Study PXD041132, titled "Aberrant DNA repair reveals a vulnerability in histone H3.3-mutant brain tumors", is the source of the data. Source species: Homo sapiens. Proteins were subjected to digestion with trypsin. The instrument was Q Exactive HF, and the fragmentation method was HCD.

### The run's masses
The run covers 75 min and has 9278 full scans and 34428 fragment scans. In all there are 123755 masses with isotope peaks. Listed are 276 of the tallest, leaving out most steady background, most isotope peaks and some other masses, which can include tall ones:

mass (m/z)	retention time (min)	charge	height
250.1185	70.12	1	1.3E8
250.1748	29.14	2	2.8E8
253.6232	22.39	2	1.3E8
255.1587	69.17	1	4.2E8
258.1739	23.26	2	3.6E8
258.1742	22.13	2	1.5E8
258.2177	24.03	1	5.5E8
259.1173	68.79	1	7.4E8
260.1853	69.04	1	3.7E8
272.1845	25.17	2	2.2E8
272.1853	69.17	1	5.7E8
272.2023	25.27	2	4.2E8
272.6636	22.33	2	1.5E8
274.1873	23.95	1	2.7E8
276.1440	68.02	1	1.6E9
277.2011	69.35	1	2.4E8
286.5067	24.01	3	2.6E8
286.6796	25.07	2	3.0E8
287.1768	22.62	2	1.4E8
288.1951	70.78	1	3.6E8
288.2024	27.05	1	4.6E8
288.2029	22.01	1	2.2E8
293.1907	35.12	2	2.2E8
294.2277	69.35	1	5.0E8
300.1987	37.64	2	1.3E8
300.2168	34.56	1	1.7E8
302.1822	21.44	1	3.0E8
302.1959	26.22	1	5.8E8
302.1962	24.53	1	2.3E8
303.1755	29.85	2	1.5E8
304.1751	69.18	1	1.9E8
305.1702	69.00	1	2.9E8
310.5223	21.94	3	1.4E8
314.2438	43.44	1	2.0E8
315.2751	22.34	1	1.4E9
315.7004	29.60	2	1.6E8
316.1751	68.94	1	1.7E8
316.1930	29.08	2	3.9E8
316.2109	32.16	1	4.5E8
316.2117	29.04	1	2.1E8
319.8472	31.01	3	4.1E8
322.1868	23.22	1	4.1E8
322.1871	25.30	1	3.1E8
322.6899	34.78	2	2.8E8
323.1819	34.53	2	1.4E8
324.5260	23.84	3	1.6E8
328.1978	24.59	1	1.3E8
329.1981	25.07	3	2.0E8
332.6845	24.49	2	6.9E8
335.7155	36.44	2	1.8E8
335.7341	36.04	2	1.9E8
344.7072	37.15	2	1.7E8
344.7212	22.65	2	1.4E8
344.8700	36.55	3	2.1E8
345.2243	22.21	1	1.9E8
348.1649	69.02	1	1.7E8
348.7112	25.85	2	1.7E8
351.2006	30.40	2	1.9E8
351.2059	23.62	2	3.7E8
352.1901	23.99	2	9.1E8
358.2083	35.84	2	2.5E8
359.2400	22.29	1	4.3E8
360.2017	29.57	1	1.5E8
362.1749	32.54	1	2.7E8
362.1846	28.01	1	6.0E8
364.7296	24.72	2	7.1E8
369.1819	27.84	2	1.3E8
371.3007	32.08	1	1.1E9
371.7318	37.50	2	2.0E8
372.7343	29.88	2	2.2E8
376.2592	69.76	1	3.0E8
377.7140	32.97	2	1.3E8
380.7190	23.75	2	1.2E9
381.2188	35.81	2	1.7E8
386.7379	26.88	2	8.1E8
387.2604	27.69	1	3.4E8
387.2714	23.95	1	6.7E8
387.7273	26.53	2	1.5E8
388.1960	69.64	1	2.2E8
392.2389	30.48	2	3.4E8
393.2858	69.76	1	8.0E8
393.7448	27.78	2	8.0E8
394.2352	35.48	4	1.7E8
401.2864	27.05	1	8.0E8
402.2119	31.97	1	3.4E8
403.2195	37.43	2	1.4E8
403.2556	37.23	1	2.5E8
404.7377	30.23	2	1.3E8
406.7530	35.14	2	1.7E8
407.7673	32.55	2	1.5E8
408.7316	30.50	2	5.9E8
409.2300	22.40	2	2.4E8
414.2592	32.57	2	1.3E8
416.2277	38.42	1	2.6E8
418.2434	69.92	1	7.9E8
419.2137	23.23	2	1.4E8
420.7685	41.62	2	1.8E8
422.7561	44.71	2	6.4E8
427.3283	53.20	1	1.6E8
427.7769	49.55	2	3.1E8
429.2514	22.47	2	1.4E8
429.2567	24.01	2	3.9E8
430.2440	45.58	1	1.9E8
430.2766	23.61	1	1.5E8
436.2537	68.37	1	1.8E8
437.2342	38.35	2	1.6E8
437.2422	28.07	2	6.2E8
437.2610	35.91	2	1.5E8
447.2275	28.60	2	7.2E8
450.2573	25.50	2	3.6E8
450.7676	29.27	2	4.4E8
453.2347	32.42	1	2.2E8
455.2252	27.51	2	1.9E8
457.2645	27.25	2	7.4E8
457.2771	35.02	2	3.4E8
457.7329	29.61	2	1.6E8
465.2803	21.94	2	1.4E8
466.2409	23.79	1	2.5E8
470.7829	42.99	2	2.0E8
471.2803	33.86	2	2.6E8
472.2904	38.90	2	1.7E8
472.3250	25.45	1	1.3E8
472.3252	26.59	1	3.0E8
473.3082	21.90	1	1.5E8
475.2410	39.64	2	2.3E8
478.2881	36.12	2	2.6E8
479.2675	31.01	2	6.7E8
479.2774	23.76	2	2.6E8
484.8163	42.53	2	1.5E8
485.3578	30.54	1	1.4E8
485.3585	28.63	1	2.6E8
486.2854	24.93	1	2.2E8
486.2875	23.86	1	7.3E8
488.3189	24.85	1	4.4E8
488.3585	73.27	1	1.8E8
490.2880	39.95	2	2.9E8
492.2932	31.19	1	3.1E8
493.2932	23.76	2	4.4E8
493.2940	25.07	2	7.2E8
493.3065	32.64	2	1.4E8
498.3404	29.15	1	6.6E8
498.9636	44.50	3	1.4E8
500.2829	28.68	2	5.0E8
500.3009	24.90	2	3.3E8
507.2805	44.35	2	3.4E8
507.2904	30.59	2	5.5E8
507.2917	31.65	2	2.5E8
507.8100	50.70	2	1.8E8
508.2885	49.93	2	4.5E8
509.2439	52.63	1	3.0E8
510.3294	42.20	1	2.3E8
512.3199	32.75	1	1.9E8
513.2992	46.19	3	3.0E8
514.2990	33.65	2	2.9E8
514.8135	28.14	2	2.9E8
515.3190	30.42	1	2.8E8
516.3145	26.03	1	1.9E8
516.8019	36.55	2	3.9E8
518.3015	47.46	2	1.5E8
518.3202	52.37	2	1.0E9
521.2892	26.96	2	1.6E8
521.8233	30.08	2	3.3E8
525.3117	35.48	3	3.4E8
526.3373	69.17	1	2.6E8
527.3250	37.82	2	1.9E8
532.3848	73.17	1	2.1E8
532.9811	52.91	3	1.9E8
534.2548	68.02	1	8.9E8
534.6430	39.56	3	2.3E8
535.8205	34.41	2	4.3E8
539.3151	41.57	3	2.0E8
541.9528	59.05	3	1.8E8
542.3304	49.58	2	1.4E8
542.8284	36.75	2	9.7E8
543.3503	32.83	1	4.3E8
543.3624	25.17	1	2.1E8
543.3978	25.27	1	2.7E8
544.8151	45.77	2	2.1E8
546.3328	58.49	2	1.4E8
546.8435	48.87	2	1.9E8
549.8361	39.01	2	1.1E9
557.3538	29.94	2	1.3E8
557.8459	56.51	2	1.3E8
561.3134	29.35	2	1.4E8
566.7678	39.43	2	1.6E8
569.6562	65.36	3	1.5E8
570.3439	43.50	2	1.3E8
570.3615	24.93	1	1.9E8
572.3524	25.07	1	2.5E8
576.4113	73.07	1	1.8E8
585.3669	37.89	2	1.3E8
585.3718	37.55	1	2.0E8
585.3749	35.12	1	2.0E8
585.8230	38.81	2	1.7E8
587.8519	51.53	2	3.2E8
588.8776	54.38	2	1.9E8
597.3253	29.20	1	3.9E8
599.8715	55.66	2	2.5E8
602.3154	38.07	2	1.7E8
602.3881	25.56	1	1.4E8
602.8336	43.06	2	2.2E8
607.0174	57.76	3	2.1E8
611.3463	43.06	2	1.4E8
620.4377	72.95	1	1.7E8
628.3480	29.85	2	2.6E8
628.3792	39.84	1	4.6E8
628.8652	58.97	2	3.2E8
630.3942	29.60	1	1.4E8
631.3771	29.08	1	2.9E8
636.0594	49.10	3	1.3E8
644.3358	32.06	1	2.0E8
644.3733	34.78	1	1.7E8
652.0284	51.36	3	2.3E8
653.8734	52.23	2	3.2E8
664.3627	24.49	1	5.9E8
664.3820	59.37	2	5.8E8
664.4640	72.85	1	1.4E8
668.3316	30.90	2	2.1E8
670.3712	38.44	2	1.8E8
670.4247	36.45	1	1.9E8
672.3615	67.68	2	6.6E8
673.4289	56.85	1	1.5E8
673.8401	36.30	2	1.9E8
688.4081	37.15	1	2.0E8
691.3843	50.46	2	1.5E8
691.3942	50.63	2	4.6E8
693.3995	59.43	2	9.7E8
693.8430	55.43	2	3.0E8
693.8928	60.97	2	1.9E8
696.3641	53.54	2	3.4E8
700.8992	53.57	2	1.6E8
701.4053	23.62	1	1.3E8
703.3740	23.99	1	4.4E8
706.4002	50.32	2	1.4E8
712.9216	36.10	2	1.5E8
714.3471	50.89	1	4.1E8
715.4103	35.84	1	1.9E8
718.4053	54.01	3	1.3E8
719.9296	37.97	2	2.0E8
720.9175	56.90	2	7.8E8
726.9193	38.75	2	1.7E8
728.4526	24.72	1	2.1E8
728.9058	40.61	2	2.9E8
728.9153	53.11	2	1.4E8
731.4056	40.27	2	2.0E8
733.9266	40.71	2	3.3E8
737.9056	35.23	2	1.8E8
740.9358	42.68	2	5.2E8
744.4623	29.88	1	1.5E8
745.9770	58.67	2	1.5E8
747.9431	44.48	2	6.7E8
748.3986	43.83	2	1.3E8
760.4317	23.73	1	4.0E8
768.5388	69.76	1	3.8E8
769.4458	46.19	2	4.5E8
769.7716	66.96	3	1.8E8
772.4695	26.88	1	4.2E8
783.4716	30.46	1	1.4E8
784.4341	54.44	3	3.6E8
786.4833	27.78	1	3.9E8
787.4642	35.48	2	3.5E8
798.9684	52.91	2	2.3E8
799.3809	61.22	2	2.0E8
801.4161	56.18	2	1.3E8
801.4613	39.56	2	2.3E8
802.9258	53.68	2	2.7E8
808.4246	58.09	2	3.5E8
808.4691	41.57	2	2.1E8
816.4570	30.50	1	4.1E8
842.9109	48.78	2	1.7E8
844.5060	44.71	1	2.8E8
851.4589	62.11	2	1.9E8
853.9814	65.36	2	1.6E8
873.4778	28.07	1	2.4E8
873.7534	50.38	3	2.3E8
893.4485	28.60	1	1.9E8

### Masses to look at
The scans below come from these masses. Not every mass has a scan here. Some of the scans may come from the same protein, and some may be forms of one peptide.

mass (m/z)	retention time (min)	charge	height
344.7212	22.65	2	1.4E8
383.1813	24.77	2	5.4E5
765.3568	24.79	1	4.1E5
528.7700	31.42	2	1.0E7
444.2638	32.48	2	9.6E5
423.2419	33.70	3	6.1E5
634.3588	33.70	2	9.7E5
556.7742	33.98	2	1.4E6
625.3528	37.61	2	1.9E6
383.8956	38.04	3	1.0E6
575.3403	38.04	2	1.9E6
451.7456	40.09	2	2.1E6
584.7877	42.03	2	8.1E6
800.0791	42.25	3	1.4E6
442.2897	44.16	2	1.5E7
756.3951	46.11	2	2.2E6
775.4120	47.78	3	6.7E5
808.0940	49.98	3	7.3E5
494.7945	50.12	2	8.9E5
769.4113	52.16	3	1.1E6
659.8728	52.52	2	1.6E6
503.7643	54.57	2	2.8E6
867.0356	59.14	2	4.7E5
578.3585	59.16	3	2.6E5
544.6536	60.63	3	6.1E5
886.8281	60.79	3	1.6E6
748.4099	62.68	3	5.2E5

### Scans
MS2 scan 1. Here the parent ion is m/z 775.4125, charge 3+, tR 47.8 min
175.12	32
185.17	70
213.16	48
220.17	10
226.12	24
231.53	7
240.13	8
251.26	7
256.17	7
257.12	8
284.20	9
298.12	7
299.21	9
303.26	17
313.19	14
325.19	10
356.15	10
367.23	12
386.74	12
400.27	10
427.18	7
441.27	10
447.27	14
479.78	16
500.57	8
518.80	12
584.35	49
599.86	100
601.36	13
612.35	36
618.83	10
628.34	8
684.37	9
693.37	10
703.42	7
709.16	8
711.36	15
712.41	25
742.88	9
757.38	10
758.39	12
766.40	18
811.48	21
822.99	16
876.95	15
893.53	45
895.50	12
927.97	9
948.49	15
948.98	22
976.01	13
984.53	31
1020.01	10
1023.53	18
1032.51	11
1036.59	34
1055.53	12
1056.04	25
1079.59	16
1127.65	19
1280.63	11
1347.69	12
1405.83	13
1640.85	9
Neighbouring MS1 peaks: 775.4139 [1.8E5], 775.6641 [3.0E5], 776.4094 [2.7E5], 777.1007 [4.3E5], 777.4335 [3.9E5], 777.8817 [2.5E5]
Ranked matches:
- VLAGQTLDINM(+15.99)AGEPK(+56.03)PDRPK picked at isotope +2 (prob. 0.40)
- none of these (prob. 0.60)
Protein: RNA-binding protein Raly (RALY, Q9UKM9), if the peptide is right
Ions assigned: 400.27 = y3, 612.35 = y5, 893.53 = y7, 447.27 = y7^2+, 1079.59 = y9, 876.95 = y15^2+, 1020.01 = y18^2+, 1055.53 = y19^2+, 213.16 = b2, 284.20 = b3, 1280.63 = y11-17, 1023.53 = y19-64^2+, 185.17 = a2, 257.12 = AGQ internal, 1056.04 = y19^2+ iso1

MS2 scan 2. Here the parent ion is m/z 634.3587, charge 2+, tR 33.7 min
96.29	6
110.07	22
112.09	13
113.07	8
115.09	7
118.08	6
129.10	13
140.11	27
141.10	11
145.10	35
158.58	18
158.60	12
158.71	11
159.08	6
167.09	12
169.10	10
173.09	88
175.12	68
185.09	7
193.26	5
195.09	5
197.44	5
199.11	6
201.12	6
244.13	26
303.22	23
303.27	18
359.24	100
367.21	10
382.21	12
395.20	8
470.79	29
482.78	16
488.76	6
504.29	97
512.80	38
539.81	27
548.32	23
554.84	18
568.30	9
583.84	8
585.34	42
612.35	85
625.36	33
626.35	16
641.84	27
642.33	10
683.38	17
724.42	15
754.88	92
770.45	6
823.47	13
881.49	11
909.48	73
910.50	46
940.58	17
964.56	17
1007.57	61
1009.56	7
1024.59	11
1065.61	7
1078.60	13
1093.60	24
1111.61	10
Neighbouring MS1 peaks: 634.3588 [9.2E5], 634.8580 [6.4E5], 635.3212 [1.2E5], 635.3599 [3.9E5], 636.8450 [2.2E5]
Ranked matches:
- TAAPSVRPEK(+56.03)R (prob. 0.90)
Protein: Ribosome biogenesis protein BOP1 (BOP1, Q14137)
Ions assigned: 175.12 = y1, 359.24 = y2, 585.34 = y4, 1024.59 = y8, 512.80 = y8^2+, 548.32 = y9^2+, 583.84 = y10^2+, 173.09 = b2, 244.13 = b3, 683.38 = b7, 909.48 = b9, 1093.60 = b10, 724.42 = y5-17, 1007.57 = y8-17, 504.29 = y8-17^2+, 1078.60 = y9-17, 539.81 = y9-17^2+, 382.21 = b8-17^2+, 145.10 = a2, 881.49 = a9, 1065.61 = a10, 625.36 = parent-18^2+, 141.10 = AP-28 internal, 169.10 = AP internal, 185.09 = PS internal, 112.09 = R-17 immonium

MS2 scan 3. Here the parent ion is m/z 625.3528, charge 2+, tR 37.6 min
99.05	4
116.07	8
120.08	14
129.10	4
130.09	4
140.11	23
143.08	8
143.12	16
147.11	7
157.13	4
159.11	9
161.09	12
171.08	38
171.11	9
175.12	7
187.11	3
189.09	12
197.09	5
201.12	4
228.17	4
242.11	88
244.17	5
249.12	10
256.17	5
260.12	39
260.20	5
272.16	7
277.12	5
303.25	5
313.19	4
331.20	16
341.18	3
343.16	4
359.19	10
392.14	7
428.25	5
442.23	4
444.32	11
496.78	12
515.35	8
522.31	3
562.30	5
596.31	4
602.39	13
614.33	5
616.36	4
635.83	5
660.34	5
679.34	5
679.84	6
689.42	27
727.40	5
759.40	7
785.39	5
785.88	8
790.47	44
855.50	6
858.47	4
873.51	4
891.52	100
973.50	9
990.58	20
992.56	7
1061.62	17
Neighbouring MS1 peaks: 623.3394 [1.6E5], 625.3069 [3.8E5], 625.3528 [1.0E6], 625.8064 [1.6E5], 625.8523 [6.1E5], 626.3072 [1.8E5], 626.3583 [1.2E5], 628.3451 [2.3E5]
Ranked matches:
- STAVTTSSAK(+56.03)IK (prob. 0.90)
Protein: RNA-binding protein Raly (RALY, Q9UKM9)
Ions assigned: 147.11 = y1, 260.20 = y2, 444.32 = y3, 515.35 = y4, 602.39 = y5, 689.42 = y6, 790.47 = y7, 891.52 = y8, 990.58 = y9, 1061.62 = y10, 189.09 = b2, 260.12 = b3, 359.19 = b4, 129.10 = y1-18, 130.09 = y1-17, 873.51 = y8-18, 522.31 = y10-18^2+, 171.08 = b2-18, 242.11 = b3-18, 341.18 = b4-18, 442.23 = b5-18, 161.09 = a2, 331.20 = a4, 143.12 = AV-28 internal, 171.11 = AV internal, 201.12 = VT internal, 228.17 = AK(+56.03)-28 internal, 256.17 = AK(+56.03) internal, 272.16 = TAV internal

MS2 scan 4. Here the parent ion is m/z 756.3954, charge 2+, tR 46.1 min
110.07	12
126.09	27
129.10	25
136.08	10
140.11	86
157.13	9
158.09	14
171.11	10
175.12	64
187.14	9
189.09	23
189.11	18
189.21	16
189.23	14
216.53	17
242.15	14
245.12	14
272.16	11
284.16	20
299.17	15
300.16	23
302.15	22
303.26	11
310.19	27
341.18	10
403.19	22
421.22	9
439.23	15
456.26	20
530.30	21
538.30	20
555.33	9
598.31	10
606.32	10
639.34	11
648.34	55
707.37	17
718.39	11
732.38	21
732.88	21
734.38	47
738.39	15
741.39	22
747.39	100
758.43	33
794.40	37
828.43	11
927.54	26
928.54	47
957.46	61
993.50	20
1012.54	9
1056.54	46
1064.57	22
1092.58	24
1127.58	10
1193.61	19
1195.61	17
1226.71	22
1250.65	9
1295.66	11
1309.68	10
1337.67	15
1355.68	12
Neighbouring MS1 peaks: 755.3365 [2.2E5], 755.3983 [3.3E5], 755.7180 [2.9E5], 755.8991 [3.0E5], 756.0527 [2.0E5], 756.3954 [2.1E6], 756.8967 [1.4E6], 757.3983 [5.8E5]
Ranked matches:
- (+42.01)-SGLRVYSTSVTGSR (prob. 0.99)
Protein: SH3 domain-binding glutamic acid-rich-like protein 3 (SH3BGRL3, Q9H299)
Ions assigned: 175.12 = y1, 606.32 = y6, 707.37 = y7, 794.40 = y8, 957.46 = y9, 1056.54 = y10, 300.16 = b3, 456.26 = b4, 555.33 = b5, 718.39 = b6, 993.50 = b9, 1092.58 = b10, 1193.61 = b11, 1250.65 = b12, 1337.67 = b13, 158.09 = y1-17, 245.12 = y2-17, 302.15 = y3-17, 403.19 = y4-17, 1195.61 = y11-17, 598.31 = y11-17^2+, 439.23 = b4-17, 538.30 = b5-17, 272.16 = a3, 1064.57 = a10, 1309.68 = a13, 747.39 = parent-18^2+, 171.11 = GL internal, 189.09 = ST internal, 136.08 = Y immonium

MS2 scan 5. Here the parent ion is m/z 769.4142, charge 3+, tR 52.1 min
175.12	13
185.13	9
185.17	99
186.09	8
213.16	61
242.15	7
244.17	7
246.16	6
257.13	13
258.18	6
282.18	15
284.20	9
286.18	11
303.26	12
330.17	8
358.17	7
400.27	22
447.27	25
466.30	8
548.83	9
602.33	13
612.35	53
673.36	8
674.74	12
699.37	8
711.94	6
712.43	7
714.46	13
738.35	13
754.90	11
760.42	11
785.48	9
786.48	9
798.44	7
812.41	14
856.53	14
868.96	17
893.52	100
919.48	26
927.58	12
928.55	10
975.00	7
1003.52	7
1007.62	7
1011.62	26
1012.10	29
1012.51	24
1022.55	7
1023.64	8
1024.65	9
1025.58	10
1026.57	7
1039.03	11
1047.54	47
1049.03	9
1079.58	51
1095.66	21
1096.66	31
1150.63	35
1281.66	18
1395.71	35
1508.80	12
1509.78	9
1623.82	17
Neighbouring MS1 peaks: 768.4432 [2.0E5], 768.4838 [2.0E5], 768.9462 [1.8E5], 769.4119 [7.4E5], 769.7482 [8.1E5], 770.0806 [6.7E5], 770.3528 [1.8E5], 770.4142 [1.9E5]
Ranked matches:
- VLAGQTLDINMAGEPK(+56.03)PDRPK (prob. 0.90)
Protein: RNA-binding protein Raly (RALY, Q9UKM9)
Ions assigned: 244.17 = y2, 400.27 = y3, 612.35 = y5, 893.52 = y7, 447.27 = y7^2+, 1022.55 = y8, 1079.58 = y9, 1150.63 = y10, 1281.66 = y11, 1395.71 = y12, 1508.80 = y13, 754.90 = y13^2+, 1623.82 = y14, 812.41 = y14^2+, 868.96 = y15^2+, 919.48 = y16^2+, 1047.54 = y19^2+, 213.16 = b2, 284.20 = b3, 798.44 = b8, 1025.58 = b10, 975.00 = y17-17^2+, 1003.52 = y18-17^2+, 1039.03 = y19-17^2+, 185.17 = a2, 185.13 = LA internal, 186.09 = GQ internal, 242.15 = LAG internal, 257.13 = AGQ internal, 282.18 = PK(+56.03) internal, 330.17 = TLD internal, 358.17 = AGQT internal

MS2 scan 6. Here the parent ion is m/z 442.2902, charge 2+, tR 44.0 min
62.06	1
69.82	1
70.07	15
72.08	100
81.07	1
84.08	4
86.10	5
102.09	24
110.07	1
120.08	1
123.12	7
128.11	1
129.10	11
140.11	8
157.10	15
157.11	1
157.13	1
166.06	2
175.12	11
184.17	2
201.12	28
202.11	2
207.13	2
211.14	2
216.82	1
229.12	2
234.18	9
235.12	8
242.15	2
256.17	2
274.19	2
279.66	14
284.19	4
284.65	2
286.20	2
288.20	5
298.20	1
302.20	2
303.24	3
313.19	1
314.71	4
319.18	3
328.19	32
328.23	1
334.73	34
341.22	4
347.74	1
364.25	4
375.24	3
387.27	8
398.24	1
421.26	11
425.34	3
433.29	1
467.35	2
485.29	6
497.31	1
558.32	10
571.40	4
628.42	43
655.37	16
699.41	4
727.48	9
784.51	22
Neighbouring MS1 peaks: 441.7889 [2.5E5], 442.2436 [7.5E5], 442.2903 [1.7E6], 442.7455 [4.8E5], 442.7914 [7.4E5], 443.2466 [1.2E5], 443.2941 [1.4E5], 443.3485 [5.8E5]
Ranked matches:
- VGVGK(+56.03)VIR (prob. 0.90)
Protein: Peptidyl-prolyl cis-trans isomerase FKBP3 (FKBP3, Q00688)
Ions assigned: 175.12 = y1, 288.20 = y2, 387.27 = y3, 571.40 = y4, 286.20 = y4^2+, 628.42 = y5, 314.71 = y5^2+, 727.48 = y6, 364.25 = y6^2+, 784.51 = y7, 157.10 = b2, 256.17 = b3, 313.19 = b4, 497.31 = b5, 129.10 = a2, 433.29 = parent-18^2+, 242.15 = GK(+56.03) internal, 341.22 = VGK(+56.03) internal, 398.24 = GVGK(+56.03) internal, 72.08 = V immonium, 86.10 = L/I immonium

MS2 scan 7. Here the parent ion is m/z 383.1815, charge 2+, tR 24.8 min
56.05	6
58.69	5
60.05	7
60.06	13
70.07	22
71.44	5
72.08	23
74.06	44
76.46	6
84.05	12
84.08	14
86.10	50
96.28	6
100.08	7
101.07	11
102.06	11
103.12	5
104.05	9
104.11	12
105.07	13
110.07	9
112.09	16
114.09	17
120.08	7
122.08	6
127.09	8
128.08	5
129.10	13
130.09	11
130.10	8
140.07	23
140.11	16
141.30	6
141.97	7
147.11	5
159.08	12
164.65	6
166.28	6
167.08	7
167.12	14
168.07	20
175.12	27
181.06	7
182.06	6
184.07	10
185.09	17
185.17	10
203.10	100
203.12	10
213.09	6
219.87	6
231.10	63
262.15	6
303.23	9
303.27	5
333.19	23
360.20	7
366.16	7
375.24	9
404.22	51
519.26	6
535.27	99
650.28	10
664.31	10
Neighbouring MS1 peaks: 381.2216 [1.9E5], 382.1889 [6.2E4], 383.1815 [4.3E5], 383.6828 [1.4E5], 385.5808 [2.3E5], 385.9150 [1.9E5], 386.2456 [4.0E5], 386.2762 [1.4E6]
Ranked matches:
- TEMASAR (prob. 0.95)
Protein: Ribosome biogenesis protein BOP1 (BOP1, Q14137)
Ions assigned: 175.12 = y1, 333.19 = y3, 404.22 = y4, 535.27 = y5, 664.31 = y6, 231.10 = b2, 213.09 = b2-18, 74.06 = a1, 203.10 = a2, 159.08 = AS internal, 60.05 = S immonium, 84.05 = E-18 immonium, 102.06 = E immonium, 104.05 = M immonium, 112.09 = R-17 immonium

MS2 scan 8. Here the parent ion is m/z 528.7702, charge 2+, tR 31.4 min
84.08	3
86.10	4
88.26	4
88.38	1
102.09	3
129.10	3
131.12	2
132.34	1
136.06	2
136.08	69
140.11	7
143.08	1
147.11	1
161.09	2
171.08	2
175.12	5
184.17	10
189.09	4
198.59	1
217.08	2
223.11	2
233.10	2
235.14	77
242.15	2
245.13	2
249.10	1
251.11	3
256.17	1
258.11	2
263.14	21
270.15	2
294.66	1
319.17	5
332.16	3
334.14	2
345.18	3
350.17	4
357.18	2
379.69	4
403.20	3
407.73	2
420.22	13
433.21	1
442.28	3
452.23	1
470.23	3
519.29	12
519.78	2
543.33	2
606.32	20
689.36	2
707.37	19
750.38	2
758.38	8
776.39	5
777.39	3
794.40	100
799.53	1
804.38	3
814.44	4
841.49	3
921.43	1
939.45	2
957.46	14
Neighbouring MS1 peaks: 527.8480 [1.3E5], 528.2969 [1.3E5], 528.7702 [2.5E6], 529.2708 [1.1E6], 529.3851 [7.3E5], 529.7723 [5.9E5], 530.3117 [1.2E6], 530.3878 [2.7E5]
Compared with scan 4, this peptide measures about 455.25 Da lighter. Recurring here: that scan's y1, y6, y7, y8 and y9. Shifted by that mass: that scan's b6 to 263.14 (b2 here).
Ranked matches:
- VYSTSVTGSR (prob. 0.99)
Protein: SH3 domain-binding glutamic acid-rich-like protein 3 (SH3BGRL3, Q9H299)
Ions assigned: 175.12 = y1, 319.17 = y3, 420.22 = y4, 519.29 = y5, 606.32 = y6, 707.37 = y7, 794.40 = y8, 957.46 = y9, 263.14 = b2, 350.17 = b3, 403.20 = y4-17, 294.66 = y6-18^2+, 689.36 = y7-18, 345.18 = y7-18^2+, 776.39 = y8-18, 939.45 = y9-18, 470.23 = y9-18^2+, 245.13 = b2-18, 332.16 = b3-18, 433.21 = b4-18, 235.14 = a2, 161.09 = ST-28 internal, 171.08 = ST-18 internal, 189.09 = ST internal, 223.11 = YS-28 internal, 251.11 = YS internal, 136.08 = Y immonium

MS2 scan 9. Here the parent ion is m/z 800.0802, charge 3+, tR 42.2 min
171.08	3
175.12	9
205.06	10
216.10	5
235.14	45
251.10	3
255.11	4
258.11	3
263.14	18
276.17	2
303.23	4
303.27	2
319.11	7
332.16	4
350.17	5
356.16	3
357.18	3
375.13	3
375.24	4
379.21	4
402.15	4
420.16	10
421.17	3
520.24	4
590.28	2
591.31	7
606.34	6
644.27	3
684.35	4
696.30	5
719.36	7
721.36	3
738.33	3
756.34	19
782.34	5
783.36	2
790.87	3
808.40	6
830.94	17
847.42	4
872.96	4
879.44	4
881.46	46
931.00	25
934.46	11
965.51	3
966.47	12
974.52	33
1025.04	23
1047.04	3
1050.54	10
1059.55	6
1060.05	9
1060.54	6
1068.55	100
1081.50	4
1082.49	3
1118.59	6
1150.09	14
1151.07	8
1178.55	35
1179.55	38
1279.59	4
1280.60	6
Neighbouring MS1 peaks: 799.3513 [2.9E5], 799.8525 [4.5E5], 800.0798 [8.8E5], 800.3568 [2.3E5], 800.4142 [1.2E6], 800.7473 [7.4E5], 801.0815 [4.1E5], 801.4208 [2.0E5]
Against scan 8, the neutral mass is about 1341.69 Da heavier. Shared peaks include scan 8's b2, b3 and y1.
Ranked matches:
- VYSTSVTGSREIK(+56.03)SQQSEVTR (prob. 0.90)
Protein: SH3 domain-binding glutamic acid-rich-like protein 3 (SH3BGRL3, Q9H299)
Ions assigned: 175.12 = y1, 276.17 = y2, 375.24 = y3, 591.31 = y5, 719.36 = y6, 847.42 = y7, 934.46 = y8, 1118.59 = y9, 830.94 = y14^2+, 881.46 = y15^2+, 931.00 = y16^2+, 974.52 = y17^2+, 1025.04 = y18^2+, 1068.55 = y19^2+, 1150.09 = y20^2+, 263.14 = b2, 350.17 = b3, 872.96 = y15-17^2+, 965.51 = y17-18^2+, 1059.55 = y19-18^2+, 1060.05 = y19-17^2+, 332.16 = b3-18, 520.24 = b5-18, 235.14 = a2, 216.10 = SQ internal, 251.10 = YS internal

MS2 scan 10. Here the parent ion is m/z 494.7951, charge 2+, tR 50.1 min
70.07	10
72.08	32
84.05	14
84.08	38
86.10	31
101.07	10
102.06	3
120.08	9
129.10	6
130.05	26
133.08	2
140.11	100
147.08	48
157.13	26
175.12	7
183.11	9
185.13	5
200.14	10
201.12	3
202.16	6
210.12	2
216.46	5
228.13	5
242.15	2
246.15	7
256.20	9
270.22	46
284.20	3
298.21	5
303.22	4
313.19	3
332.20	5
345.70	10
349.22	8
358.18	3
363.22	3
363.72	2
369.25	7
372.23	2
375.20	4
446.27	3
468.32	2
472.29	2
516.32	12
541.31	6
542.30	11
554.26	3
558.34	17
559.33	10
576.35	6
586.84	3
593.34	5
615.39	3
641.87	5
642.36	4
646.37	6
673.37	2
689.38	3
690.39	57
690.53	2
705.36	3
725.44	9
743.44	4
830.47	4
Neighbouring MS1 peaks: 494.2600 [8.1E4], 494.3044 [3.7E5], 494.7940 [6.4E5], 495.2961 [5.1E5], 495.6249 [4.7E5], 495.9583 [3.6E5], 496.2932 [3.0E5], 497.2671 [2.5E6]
Ranked matches:
- QVFK(+56.03)K(+56.03)VQ (prob. 0.90)
Protein: Retinol-binding protein 1 (RBP1, P09455)
Ions assigned: 147.08 = y1, 246.15 = y2, 228.13 = b2, 375.20 = b3, 559.33 = b4, 743.44 = b5, 372.23 = b5^2+, 130.05 = y1-17, 210.12 = b2-18, 358.18 = b3-17, 541.31 = b4-18, 542.30 = b4-17, 725.44 = b5-18, 363.22 = b5-18^2+, 363.72 = b5-17^2+, 101.07 = a1, 200.14 = a2, 468.32 = K(+56.03)K(+56.03)V internal, 516.32 = FK(+56.03)K(+56.03) internal, 615.39 = VFK(+56.03)K(+56.03) internal, 72.08 = V immonium, 84.05 = Q-17 immonium, 120.08 = F immonium

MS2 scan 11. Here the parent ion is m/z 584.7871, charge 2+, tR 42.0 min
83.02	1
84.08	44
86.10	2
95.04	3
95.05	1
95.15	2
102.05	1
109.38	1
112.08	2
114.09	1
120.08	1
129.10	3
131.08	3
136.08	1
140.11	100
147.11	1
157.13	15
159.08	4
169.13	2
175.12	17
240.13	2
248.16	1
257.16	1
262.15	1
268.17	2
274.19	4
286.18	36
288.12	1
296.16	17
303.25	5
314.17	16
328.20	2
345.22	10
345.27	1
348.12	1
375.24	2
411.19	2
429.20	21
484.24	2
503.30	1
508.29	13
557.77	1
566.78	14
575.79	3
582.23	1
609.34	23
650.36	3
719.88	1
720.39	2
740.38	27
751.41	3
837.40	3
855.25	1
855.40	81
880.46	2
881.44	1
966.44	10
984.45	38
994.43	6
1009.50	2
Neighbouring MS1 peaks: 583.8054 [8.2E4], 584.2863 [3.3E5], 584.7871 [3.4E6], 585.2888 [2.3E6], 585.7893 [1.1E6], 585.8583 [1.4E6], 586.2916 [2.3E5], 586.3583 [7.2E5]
Ranked matches:
- K(+56.03)EDMTYAVR (prob. 0.85)
- none of these (prob. 0.15)
Protein: Serine/arginine-rich splicing factor 1 (SRSF1, Q07955)
Ions assigned: 175.12 = y1, 274.19 = y2, 345.22 = y3, 508.29 = y4, 609.34 = y5, 740.38 = y6, 855.40 = y7, 984.45 = y8, 314.17 = b2, 429.20 = b3, 257.16 = y2-17, 328.20 = y3-17, 837.40 = y7-18, 966.44 = y8-18, 296.16 = b2-18, 411.19 = b3-18, 157.13 = a1, 286.18 = a2, 575.79 = parent-18^2+, 348.12 = DMT internal, 102.05 = E immonium, 136.08 = Y immonium

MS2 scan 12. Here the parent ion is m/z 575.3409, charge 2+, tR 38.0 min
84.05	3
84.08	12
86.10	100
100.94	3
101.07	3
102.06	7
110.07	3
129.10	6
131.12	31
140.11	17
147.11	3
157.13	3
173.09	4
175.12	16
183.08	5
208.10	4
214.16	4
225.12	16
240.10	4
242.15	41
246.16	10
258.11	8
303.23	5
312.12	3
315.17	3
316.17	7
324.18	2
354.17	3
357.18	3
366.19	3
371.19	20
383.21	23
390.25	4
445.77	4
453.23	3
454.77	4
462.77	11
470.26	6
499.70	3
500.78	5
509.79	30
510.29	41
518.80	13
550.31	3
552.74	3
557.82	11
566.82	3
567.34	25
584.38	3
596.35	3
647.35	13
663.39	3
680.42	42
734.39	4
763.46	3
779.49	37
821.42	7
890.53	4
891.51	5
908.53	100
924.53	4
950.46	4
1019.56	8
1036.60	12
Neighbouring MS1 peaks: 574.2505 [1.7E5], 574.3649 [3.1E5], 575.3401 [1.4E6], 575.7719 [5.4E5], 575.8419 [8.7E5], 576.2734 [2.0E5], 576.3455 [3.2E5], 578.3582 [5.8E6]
Ranked matches:
- IQEVLK(+56.03)HAR (prob. 0.90)
Protein: Large ribosomal subunit protein bL20m (MRPL20, Q9BYC9)
Ions assigned: 175.12 = y1, 246.16 = y2, 383.21 = y3, 567.34 = y4, 680.42 = y5, 779.49 = y6, 390.25 = y6^2+, 908.53 = y7, 454.77 = y7^2+, 1036.60 = y8, 518.80 = y8^2+, 242.15 = b2, 371.19 = b3, 470.26 = b4, 366.19 = y3-17, 550.31 = y4-17, 663.39 = y5-17, 890.53 = y7-18, 891.51 = y7-17, 445.77 = y7-18^2+, 1019.56 = y8-17, 509.79 = y8-18^2+, 510.29 = y8-17^2+, 225.12 = b2-17, 354.17 = b3-17, 453.23 = b4-17, 214.16 = a2, 566.82 = parent-17^2+, 240.10 = QE-18 internal, 258.11 = QE internal, 357.18 = QEV internal, 84.05 = E-18 immonium, 86.10 = L/I immonium, 101.07 = Q immonium, 102.06 = E immonium, 110.07 = H immonium

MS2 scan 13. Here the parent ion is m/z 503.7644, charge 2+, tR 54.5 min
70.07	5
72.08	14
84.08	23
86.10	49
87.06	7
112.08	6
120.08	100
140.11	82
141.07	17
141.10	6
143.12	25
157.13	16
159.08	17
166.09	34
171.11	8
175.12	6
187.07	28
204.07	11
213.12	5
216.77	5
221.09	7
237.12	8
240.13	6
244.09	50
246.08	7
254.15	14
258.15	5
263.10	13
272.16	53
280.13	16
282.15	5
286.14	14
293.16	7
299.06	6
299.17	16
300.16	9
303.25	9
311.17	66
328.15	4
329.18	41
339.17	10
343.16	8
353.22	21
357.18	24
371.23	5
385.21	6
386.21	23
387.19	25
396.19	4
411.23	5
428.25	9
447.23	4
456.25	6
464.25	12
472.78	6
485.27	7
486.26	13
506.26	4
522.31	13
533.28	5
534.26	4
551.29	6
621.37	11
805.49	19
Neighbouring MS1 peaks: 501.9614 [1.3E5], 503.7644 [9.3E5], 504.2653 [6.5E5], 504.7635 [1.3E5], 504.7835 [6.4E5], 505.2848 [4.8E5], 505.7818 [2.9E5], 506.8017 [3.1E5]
Ranked matches:
- ADGIVSK(+56.03)NF (prob. 0.90)
Protein: Small ribosomal subunit protein eS21 (RPS21, P63220)
Ions assigned: 166.09 = y1, 280.13 = y2, 464.25 = y3, 551.29 = y4, 187.07 = b2, 244.09 = b3, 357.18 = b4, 456.25 = b5, 263.10 = y2-17, 447.23 = y3-17, 533.28 = y4-18, 534.26 = y4-17, 339.17 = b4-18, 159.08 = a2, 329.18 = a4, 428.25 = a5, 286.14 = DGI internal, 353.22 = VSK(+56.03)-18 internal, 371.23 = VSK(+56.03) internal, 385.21 = DGIV internal, 386.21 = SK(+56.03)N internal, 485.27 = VSK(+56.03)N internal, 72.08 = V immonium, 86.10 = L/I immonium, 87.06 = N immonium, 120.08 = F immonium

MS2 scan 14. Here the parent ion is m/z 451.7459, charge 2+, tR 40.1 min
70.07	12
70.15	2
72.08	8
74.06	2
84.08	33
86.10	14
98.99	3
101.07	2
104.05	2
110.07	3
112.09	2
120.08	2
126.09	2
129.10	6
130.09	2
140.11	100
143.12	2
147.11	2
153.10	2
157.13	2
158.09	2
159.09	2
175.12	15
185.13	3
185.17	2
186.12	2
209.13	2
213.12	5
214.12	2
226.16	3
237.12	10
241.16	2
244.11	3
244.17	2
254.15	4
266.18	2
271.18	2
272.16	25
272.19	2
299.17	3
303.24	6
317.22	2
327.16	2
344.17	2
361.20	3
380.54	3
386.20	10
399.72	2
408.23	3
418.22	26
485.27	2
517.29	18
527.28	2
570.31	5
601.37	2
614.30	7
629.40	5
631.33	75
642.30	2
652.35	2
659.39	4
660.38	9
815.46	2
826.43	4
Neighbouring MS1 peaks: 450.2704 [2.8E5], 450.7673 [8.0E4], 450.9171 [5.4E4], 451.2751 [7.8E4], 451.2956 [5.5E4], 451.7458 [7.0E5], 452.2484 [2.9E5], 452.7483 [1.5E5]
Ranked matches:
- SK(+56.03)NVGWR (prob. 0.90)
Protein: DNA repair nuclease/redox regulator APEX1 (APEX1, P27695)
Ions assigned: 175.12 = y1, 361.20 = y2, 418.22 = y3, 517.29 = y4, 631.33 = y5, 815.46 = y6, 408.23 = y6^2+, 272.16 = b2, 386.20 = b3, 485.27 = b4, 158.09 = y1-17, 344.17 = y2-17, 614.30 = y5-17, 399.72 = y6-17^2+, 254.15 = b2-18, 244.17 = a2, 186.12 = NV-28 internal, 214.12 = NV internal, 244.11 = GW internal, 271.18 = K(+56.03)N-28 internal, 299.17 = K(+56.03)N internal, 72.08 = V immonium, 112.09 = R-17 immonium, 159.09 = W immonium

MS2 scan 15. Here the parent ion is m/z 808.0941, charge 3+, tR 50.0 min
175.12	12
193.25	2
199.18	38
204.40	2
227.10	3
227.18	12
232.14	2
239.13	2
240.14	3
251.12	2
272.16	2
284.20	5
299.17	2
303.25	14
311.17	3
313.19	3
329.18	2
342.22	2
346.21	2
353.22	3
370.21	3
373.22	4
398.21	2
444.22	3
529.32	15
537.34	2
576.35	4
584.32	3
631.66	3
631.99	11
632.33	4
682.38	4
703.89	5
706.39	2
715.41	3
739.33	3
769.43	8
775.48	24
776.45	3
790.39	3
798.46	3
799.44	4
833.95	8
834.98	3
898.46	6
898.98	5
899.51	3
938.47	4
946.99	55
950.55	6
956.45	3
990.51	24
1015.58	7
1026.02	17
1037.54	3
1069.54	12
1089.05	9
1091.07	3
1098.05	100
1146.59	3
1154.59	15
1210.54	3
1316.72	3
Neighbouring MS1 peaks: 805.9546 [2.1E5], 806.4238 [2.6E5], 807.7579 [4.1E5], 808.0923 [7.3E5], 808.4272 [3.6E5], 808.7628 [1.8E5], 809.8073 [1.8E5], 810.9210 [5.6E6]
Ranked matches:
- ILGSASPEEEQEK(+56.03)PILDRPTR picked at isotope +1 (prob. 0.90)
Protein: SUZ RNA-binding domain-containing (SZRD1, Q7Z422)
Ions assigned: 175.12 = y1, 373.22 = y3, 529.32 = y4, 576.35 = y9^2+, 769.43 = y12^2+, 833.95 = y13^2+, 898.46 = y14^2+, 990.51 = y16^2+, 1026.02 = y17^2+, 1069.54 = y18^2+, 1098.05 = y19^2+, 1154.59 = y20^2+, 227.18 = b2, 284.20 = b3, 946.99 = b17^2+, 370.21 = y6-18^2+, 950.55 = y8-17, 1089.05 = y19-18^2+, 353.22 = b4-18, 938.47 = b17-17^2+, 199.18 = a2, 227.10 = PE internal, 329.18 = LGSA internal

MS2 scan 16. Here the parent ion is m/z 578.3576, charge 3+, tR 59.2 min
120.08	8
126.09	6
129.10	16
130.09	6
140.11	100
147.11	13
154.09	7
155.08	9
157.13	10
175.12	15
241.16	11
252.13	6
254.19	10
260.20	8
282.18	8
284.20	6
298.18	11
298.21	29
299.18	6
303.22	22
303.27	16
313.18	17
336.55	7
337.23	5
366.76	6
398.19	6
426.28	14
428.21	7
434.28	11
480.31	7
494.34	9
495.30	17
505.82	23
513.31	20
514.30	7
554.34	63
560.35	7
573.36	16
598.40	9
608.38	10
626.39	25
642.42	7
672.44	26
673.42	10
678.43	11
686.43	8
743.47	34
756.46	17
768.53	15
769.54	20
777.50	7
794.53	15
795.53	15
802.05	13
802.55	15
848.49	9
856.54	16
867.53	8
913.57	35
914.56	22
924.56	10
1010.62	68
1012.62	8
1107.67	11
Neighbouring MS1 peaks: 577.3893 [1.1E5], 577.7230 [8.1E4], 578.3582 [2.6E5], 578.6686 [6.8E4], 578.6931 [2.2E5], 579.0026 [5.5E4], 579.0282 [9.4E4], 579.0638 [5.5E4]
Ranked matches:
- LK(+56.03)QSLPPGLAVK(+56.03)ELK (prob. 0.90)
Protein: Large ribosomal subunit protein eL38 (RPL38, P63173)
Ions assigned: 147.11 = y1, 260.20 = y2, 573.36 = y4, 672.44 = y5, 743.47 = y6, 856.54 = y7, 913.57 = y8, 1010.62 = y9, 505.82 = y9^2+, 1107.67 = y10, 554.34 = y10^2+, 298.21 = b2, 426.28 = b3, 513.31 = b4, 626.39 = b5, 129.10 = y1-18, 130.09 = y1-17, 495.30 = b4-18, 608.38 = b5-18, 598.40 = a5, 155.08 = PG internal, 252.13 = PPG internal, 284.20 = VK(+56.03) internal

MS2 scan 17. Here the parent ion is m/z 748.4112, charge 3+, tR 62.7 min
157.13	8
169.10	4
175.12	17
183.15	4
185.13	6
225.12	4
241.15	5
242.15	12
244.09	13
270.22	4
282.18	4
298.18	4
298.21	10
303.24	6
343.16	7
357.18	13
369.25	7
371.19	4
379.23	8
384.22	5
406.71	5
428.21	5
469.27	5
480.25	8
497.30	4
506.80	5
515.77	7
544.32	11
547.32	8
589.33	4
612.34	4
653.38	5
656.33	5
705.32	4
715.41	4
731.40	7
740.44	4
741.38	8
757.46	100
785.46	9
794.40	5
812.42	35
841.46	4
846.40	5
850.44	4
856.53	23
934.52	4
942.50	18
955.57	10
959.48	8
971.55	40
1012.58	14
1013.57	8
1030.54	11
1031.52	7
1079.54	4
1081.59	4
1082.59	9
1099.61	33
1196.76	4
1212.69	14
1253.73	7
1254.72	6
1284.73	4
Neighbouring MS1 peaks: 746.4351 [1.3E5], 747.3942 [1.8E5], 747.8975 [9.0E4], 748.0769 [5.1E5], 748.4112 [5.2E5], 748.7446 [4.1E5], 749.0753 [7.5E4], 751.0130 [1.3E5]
Ranked matches:
- IK(+56.03)AQDEAFALQDVPLSSVVR picked at isotope +1 (prob. 0.90)
Protein: Large ribosomal subunit protein uL11m (MRPL11, Q9Y3B7)
Ions assigned: 175.12 = y1, 547.32 = y5, 757.46 = y7, 379.23 = y7^2+, 856.53 = y8, 971.55 = y9, 1099.61 = y10, 1212.69 = y11, 298.21 = b2, 369.25 = b3, 185.13 = b3^2+, 497.30 = b4, 612.34 = b5, 741.38 = b6, 371.19 = b6^2+, 812.42 = b7, 406.71 = b7^2+, 959.48 = b8, 480.25 = b8^2+, 515.77 = b9^2+, 1081.59 = y10-18, 1082.59 = y10-17, 794.40 = b7-18, 270.22 = a2, 242.15 = LQ internal, 244.09 = QD internal, 298.18 = PLS internal, 343.16 = QDV internal, 357.18 = LQD internal, 384.22 = K(+56.03)AQ internal, 428.21 = ALQD internal

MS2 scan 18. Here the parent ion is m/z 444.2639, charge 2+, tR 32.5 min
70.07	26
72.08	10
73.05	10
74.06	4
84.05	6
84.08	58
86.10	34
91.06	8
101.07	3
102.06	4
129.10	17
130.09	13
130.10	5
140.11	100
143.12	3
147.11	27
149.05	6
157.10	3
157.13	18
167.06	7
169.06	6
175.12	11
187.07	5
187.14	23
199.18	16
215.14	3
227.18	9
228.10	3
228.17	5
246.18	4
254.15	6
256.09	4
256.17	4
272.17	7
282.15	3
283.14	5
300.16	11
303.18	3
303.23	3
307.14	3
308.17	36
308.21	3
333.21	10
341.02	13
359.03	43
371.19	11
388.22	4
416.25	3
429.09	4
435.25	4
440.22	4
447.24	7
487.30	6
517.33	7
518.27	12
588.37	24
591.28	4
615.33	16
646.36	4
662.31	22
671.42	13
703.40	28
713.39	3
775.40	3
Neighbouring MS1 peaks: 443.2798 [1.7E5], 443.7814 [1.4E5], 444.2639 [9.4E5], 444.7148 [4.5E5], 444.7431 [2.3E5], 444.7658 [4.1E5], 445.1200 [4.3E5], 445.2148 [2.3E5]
Ranked matches:
- K(+56.03)DAK(+56.03)SVK (prob. 0.85)
- none of these (prob. 0.15)
Protein: Large ribosomal subunit protein eL38 (RPL38, P63173)
Ions assigned: 147.11 = y1, 246.18 = y2, 333.21 = y3, 517.33 = y4, 588.37 = y5, 703.40 = y6, 300.16 = b2, 371.19 = b3, 129.10 = y1-18, 130.09 = y1-17, 228.17 = y2-18, 282.15 = b2-18, 157.13 = a1, 435.25 = parent-18^2+, 72.08 = V immonium, 84.08 = K-17 immonium

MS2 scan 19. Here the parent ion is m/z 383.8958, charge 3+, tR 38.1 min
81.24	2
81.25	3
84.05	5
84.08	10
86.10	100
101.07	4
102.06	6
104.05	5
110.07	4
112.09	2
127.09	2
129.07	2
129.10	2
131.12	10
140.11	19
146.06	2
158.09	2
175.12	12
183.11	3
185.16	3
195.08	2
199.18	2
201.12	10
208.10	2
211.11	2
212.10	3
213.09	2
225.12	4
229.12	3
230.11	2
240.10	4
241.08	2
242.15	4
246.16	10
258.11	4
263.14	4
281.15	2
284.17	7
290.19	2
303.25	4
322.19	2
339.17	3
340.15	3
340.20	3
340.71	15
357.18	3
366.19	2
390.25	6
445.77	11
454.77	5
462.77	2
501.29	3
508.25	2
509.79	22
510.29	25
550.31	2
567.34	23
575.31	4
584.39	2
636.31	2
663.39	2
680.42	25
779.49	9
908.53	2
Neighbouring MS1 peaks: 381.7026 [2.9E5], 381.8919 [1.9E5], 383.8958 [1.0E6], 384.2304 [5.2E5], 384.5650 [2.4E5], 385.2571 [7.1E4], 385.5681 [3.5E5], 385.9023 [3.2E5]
The same neutral mass as scan 12, at another charge and at about the same time. The peaks in common include that scan's y1, y2, y4, y5, y6, y6^2+, y7 and y7^2+.
Ranked matches:
- IQEVLK(+56.03)HAR (prob. 0.90)
Protein: Large ribosomal subunit protein bL20m (MRPL20, Q9BYC9)
Ions assigned: 175.12 = y1, 246.16 = y2, 567.34 = y4, 284.17 = y4^2+, 680.42 = y5, 340.71 = y5^2+, 779.49 = y6, 390.25 = y6^2+, 908.53 = y7, 454.77 = y7^2+, 242.15 = b2, 158.09 = y1-17, 366.19 = y3-17, 550.31 = y4-17, 663.39 = y5-17, 445.77 = y7-18^2+, 509.79 = y8-18^2+, 510.29 = y8-17^2+, 225.12 = b2-17, 201.12 = EV-28 internal, 211.11 = EV-18 internal, 229.12 = EV internal, 230.11 = QE-28 internal, 240.10 = QE-18 internal, 258.11 = QE internal, 322.19 = K(+56.03)H internal, 339.17 = QEV-18 internal, 357.18 = QEV internal, 84.05 = E-18 immonium, 86.10 = L/I immonium, 101.07 = Q immonium, 102.06 = E immonium, 110.07 = H immonium, 112.09 = R-17 immonium

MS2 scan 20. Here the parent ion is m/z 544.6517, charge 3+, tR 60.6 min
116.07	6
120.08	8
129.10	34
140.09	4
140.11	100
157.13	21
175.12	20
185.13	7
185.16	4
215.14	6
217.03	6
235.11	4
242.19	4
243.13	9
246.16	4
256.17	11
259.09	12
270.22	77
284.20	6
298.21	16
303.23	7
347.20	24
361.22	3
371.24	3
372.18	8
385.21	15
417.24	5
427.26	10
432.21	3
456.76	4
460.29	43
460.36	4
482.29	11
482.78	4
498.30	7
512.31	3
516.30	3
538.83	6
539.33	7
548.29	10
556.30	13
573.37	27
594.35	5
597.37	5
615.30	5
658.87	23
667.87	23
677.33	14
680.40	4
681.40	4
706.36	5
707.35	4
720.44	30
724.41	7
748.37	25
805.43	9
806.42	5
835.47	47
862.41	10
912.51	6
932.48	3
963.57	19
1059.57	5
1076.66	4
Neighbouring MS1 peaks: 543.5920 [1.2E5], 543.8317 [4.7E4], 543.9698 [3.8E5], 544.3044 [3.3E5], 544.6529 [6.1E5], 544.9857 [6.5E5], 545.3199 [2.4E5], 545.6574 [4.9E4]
Ranked matches:
- K(+56.03)IEEIKDFLLTAR (prob. 0.85)
- none of these (prob. 0.15)
Protein: Large ribosomal subunit protein eL38 (RPL38, P63173)
Ions assigned: 175.12 = y1, 246.16 = y2, 347.20 = y3, 460.29 = y4, 573.37 = y5, 720.44 = y6, 835.47 = y7, 963.57 = y8, 482.29 = y8^2+, 1076.66 = y9, 538.83 = y9^2+, 667.87 = y11^2+, 724.41 = y12^2+, 298.21 = b2, 427.26 = b3, 556.30 = b4, 912.51 = b7, 456.76 = b7^2+, 1059.57 = b8, 594.35 = y10-18^2+, 658.87 = y11-18^2+, 157.13 = a1, 270.22 = a2, 215.14 = LT internal, 242.19 = IK internal, 243.13 = IE internal, 259.09 = EE internal, 372.18 = IEE internal, 120.08 = F immonium, 539.33 = y9^2+ iso1

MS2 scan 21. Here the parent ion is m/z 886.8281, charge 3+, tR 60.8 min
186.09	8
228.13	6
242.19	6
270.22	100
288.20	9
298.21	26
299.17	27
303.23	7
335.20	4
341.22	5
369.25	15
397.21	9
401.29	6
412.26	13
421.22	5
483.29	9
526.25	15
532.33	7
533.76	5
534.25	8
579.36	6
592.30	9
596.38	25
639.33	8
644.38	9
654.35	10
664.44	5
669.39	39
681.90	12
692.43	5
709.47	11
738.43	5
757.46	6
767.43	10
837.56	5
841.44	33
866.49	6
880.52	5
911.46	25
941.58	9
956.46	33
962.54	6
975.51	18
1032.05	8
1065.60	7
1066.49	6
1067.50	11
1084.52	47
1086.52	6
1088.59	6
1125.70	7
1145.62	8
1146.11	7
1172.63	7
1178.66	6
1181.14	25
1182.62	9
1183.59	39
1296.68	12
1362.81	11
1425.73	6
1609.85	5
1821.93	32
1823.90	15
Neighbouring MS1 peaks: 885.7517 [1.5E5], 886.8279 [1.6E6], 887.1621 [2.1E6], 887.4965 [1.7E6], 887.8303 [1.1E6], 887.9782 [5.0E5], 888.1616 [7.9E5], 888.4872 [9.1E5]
Ranked matches:
- K(+56.03)IANLLKPDK(+56.03)EIVQDGDHMIIR (prob. 0.85)
- none of these (prob. 0.15)
Protein: Retinol-binding protein 1 (RBP1, P09455)
Ions assigned: 288.20 = y2, 401.29 = y3, 532.33 = y4, 669.39 = y5, 335.20 = y5^2+, 841.44 = y7, 421.22 = y7^2+, 956.46 = y8, 1084.52 = y9, 1183.59 = y10, 592.30 = y10^2+, 1296.68 = y11, 1425.73 = y12, 1609.85 = y13, 1821.93 = y15, 911.46 = y15^2+, 975.51 = y16^2+, 1032.05 = y17^2+, 1088.59 = y18^2+, 1145.62 = y19^2+, 1181.14 = y20^2+, 298.21 = b2, 369.25 = b3, 483.29 = b4, 596.38 = b5, 709.47 = b6, 837.56 = b7, 1362.81 = b11, 681.90 = b11^2+, 1067.50 = y9-17, 533.76 = y9-18^2+, 534.25 = y9-17^2+, 1172.63 = y20-17^2+, 579.36 = b5-17, 692.43 = b6-17, 270.22 = a2, 186.09 = AN internal, 228.13 = NL internal, 242.19 = LK internal, 299.17 = IAN internal, 341.22 = NLL internal, 397.21 = PDK(+56.03) internal, 412.26 = IANL internal, 526.25 = PDK(+56.03)E internal, 639.33 = PDK(+56.03)EI internal

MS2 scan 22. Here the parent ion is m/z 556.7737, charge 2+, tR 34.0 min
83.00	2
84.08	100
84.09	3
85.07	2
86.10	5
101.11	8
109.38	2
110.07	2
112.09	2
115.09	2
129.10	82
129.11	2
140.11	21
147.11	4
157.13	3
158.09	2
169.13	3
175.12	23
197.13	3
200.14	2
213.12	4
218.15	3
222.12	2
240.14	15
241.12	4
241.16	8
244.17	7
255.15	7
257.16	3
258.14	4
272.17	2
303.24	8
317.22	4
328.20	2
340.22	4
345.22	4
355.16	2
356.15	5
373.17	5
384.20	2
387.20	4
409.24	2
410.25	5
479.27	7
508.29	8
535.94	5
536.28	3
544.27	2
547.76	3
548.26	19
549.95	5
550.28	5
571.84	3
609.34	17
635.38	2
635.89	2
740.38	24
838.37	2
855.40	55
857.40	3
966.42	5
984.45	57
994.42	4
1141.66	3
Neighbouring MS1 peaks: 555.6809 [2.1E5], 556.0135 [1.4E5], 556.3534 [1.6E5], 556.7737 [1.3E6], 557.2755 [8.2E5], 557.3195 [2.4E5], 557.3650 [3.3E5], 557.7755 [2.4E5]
Against scan 11, the neutral mass is about 56.03 Da lighter. Shared peaks include that scan's y1, y3, y4, y5, y6, y7 and y8. Moved by the same mass: scan 11's b2 to 258.14, b3 to 373.17.
Ranked matches:
- KEDMTYAVR (prob. 0.99)
Protein: Serine/arginine-rich splicing factor 1 (SRSF1, Q07955)
Ions assigned: 175.12 = y1, 345.22 = y3, 508.29 = y4, 609.34 = y5, 740.38 = y6, 855.40 = y7, 984.45 = y8, 258.14 = b2, 373.17 = b3, 158.09 = y1-17, 257.16 = y2-17, 328.20 = y3-17, 838.37 = y7-17, 240.14 = b2-18, 241.12 = b2-17, 355.16 = b3-18, 356.15 = b3-17, 101.11 = a1, 547.76 = parent-18^2+, 548.26 = parent-17^2+, 84.08 = K-17 immonium, 112.09 = R-17 immonium, 129.11 = R immonium

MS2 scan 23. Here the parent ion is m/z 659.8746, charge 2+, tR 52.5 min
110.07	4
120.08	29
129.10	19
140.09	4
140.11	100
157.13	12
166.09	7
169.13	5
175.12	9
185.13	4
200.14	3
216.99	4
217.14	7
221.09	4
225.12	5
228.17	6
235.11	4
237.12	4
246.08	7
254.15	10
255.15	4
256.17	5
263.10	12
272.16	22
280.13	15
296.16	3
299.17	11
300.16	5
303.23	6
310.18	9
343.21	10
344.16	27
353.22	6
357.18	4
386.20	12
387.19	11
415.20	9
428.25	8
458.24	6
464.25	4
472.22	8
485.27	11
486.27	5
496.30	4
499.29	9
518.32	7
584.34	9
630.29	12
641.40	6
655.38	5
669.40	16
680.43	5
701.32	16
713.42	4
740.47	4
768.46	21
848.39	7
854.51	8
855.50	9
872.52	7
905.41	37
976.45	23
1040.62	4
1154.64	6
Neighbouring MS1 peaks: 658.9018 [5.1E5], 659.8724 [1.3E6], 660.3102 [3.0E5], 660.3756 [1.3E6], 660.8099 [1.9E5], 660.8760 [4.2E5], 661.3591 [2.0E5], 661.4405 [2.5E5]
Against scan 13, this peptide measures about 312.22 Da heavier. The peaks in common include scan 13's y1, y2 and y3. Shifted by that mass: scan 13's b2 to 499.29 (b5 here), b4 to 669.40 (b7 here), b5 to 768.46 (b8 here).
Ranked matches:
- LAKADGIVSK(+56.03)NF (prob. 0.90)
Protein: Small ribosomal subunit protein eS21 (RPS21, P63220)
Ions assigned: 166.09 = y1, 280.13 = y2, 464.25 = y3, 185.13 = b2, 499.29 = b5, 669.40 = b7, 768.46 = b8, 855.50 = b9, 428.25 = b9^2+, 263.10 = y2-17, 157.13 = a2, 641.40 = a7, 740.47 = a8, 357.18 = ADGI internal, 386.20 = SK(+56.03)N internal, 485.27 = VSK(+56.03)N internal, 120.08 = F immonium

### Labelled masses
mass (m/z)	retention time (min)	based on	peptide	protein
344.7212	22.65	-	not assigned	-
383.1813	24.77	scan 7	TEMASAR	BOP1
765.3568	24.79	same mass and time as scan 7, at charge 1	TEMASAR	BOP1
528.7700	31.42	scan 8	VYSTSVTGSR	SH3BGRL3
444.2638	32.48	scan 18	K(+56.03)DAK(+56.03)SVK	RPL38
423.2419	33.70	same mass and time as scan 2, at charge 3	TAAPSVRPEK(+56.03)R	BOP1
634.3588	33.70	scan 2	TAAPSVRPEK(+56.03)R	BOP1
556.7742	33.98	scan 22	KEDMTYAVR	SRSF1
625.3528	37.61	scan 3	STAVTTSSAK(+56.03)IK	RALY
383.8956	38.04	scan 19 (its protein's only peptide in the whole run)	IQEVLK(+56.03)HAR	MRPL20 (rests on one peptide)
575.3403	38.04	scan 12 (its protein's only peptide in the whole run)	IQEVLK(+56.03)HAR	MRPL20 (rests on one peptide)
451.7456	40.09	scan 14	SK(+56.03)NVGWR	APEX1
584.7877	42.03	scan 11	K(+56.03)EDMTYAVR	SRSF1
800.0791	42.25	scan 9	VYSTSVTGSREIK(+56.03)SQQSEVTR	SH3BGRL3
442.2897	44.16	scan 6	VGVGK(+56.03)VIR	FKBP3
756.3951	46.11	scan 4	(+42.01)-SGLRVYSTSVTGSR	SH3BGRL3
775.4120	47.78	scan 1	VLAGQTLDINM(+15.99)AGEPK(+56.03)PDRPK picked at isotope +2 (only a guess)	RALY, if the peptide is right
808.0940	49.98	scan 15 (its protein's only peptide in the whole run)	ILGSASPEEEQEK(+56.03)PILDRPTR picked at isotope +1	SZRD1 (rests on one peptide)
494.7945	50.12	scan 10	QVFK(+56.03)K(+56.03)VQ	RBP1
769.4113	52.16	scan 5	VLAGQTLDINMAGEPK(+56.03)PDRPK	RALY
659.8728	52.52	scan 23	LAKADGIVSK(+56.03)NF	RPS21
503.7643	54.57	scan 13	ADGIVSK(+56.03)NF	RPS21
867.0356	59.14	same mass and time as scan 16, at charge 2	LK(+56.03)QSLPPGLAVK(+56.03)ELK	RPL38
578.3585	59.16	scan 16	LK(+56.03)QSLPPGLAVK(+56.03)ELK	RPL38
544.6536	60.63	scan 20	K(+56.03)IEEIKDFLLTAR	RPL38
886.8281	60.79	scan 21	K(+56.03)IANLLKPDK(+56.03)EIVQDGDHMIIR	RBP1
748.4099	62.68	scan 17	IK(+56.03)AQDEAFALQDVPLSSVVR picked at isotope +1	MRPL11

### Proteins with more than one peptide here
- Scans 2 and 7: 2 peptides of Ribosome biogenesis protein BOP1 (BOP1, Q14137). These scans cover residues 10-20 and 111-117 of its 746 residues.
- Scans 3 and 5: 2 peptides of RNA-binding protein Raly (RALY, Q9UKM9). These scans cover residues 79-99 and 170-181 of its 306 residues. Scan 1 may belong here too.
- Scans 4, 8 and 9: 3 peptides of SH3 domain-binding glutamic acid-rich-like protein 3 (SH3BGRL3, Q9H299). These scans cover residues 2-26 of its 93 residues.
- Scans 10 and 21: 2 peptides of Retinol-binding protein 1 (RBP1, P09455). These scans cover residues 32-53 and 129-135 of its 135 residues.
- Scans 13 and 23: 2 peptides of Small ribosomal subunit protein eS21 (RPS21, P63220). These scans cover residues 72-83 of its 83 residues.
- Scans 16, 18 and 20: 3 peptides of Large ribosomal subunit protein eL38 (RPL38, P63173). These scans cover residues 4-16, 18-24 and 56-70 of its 70 residues.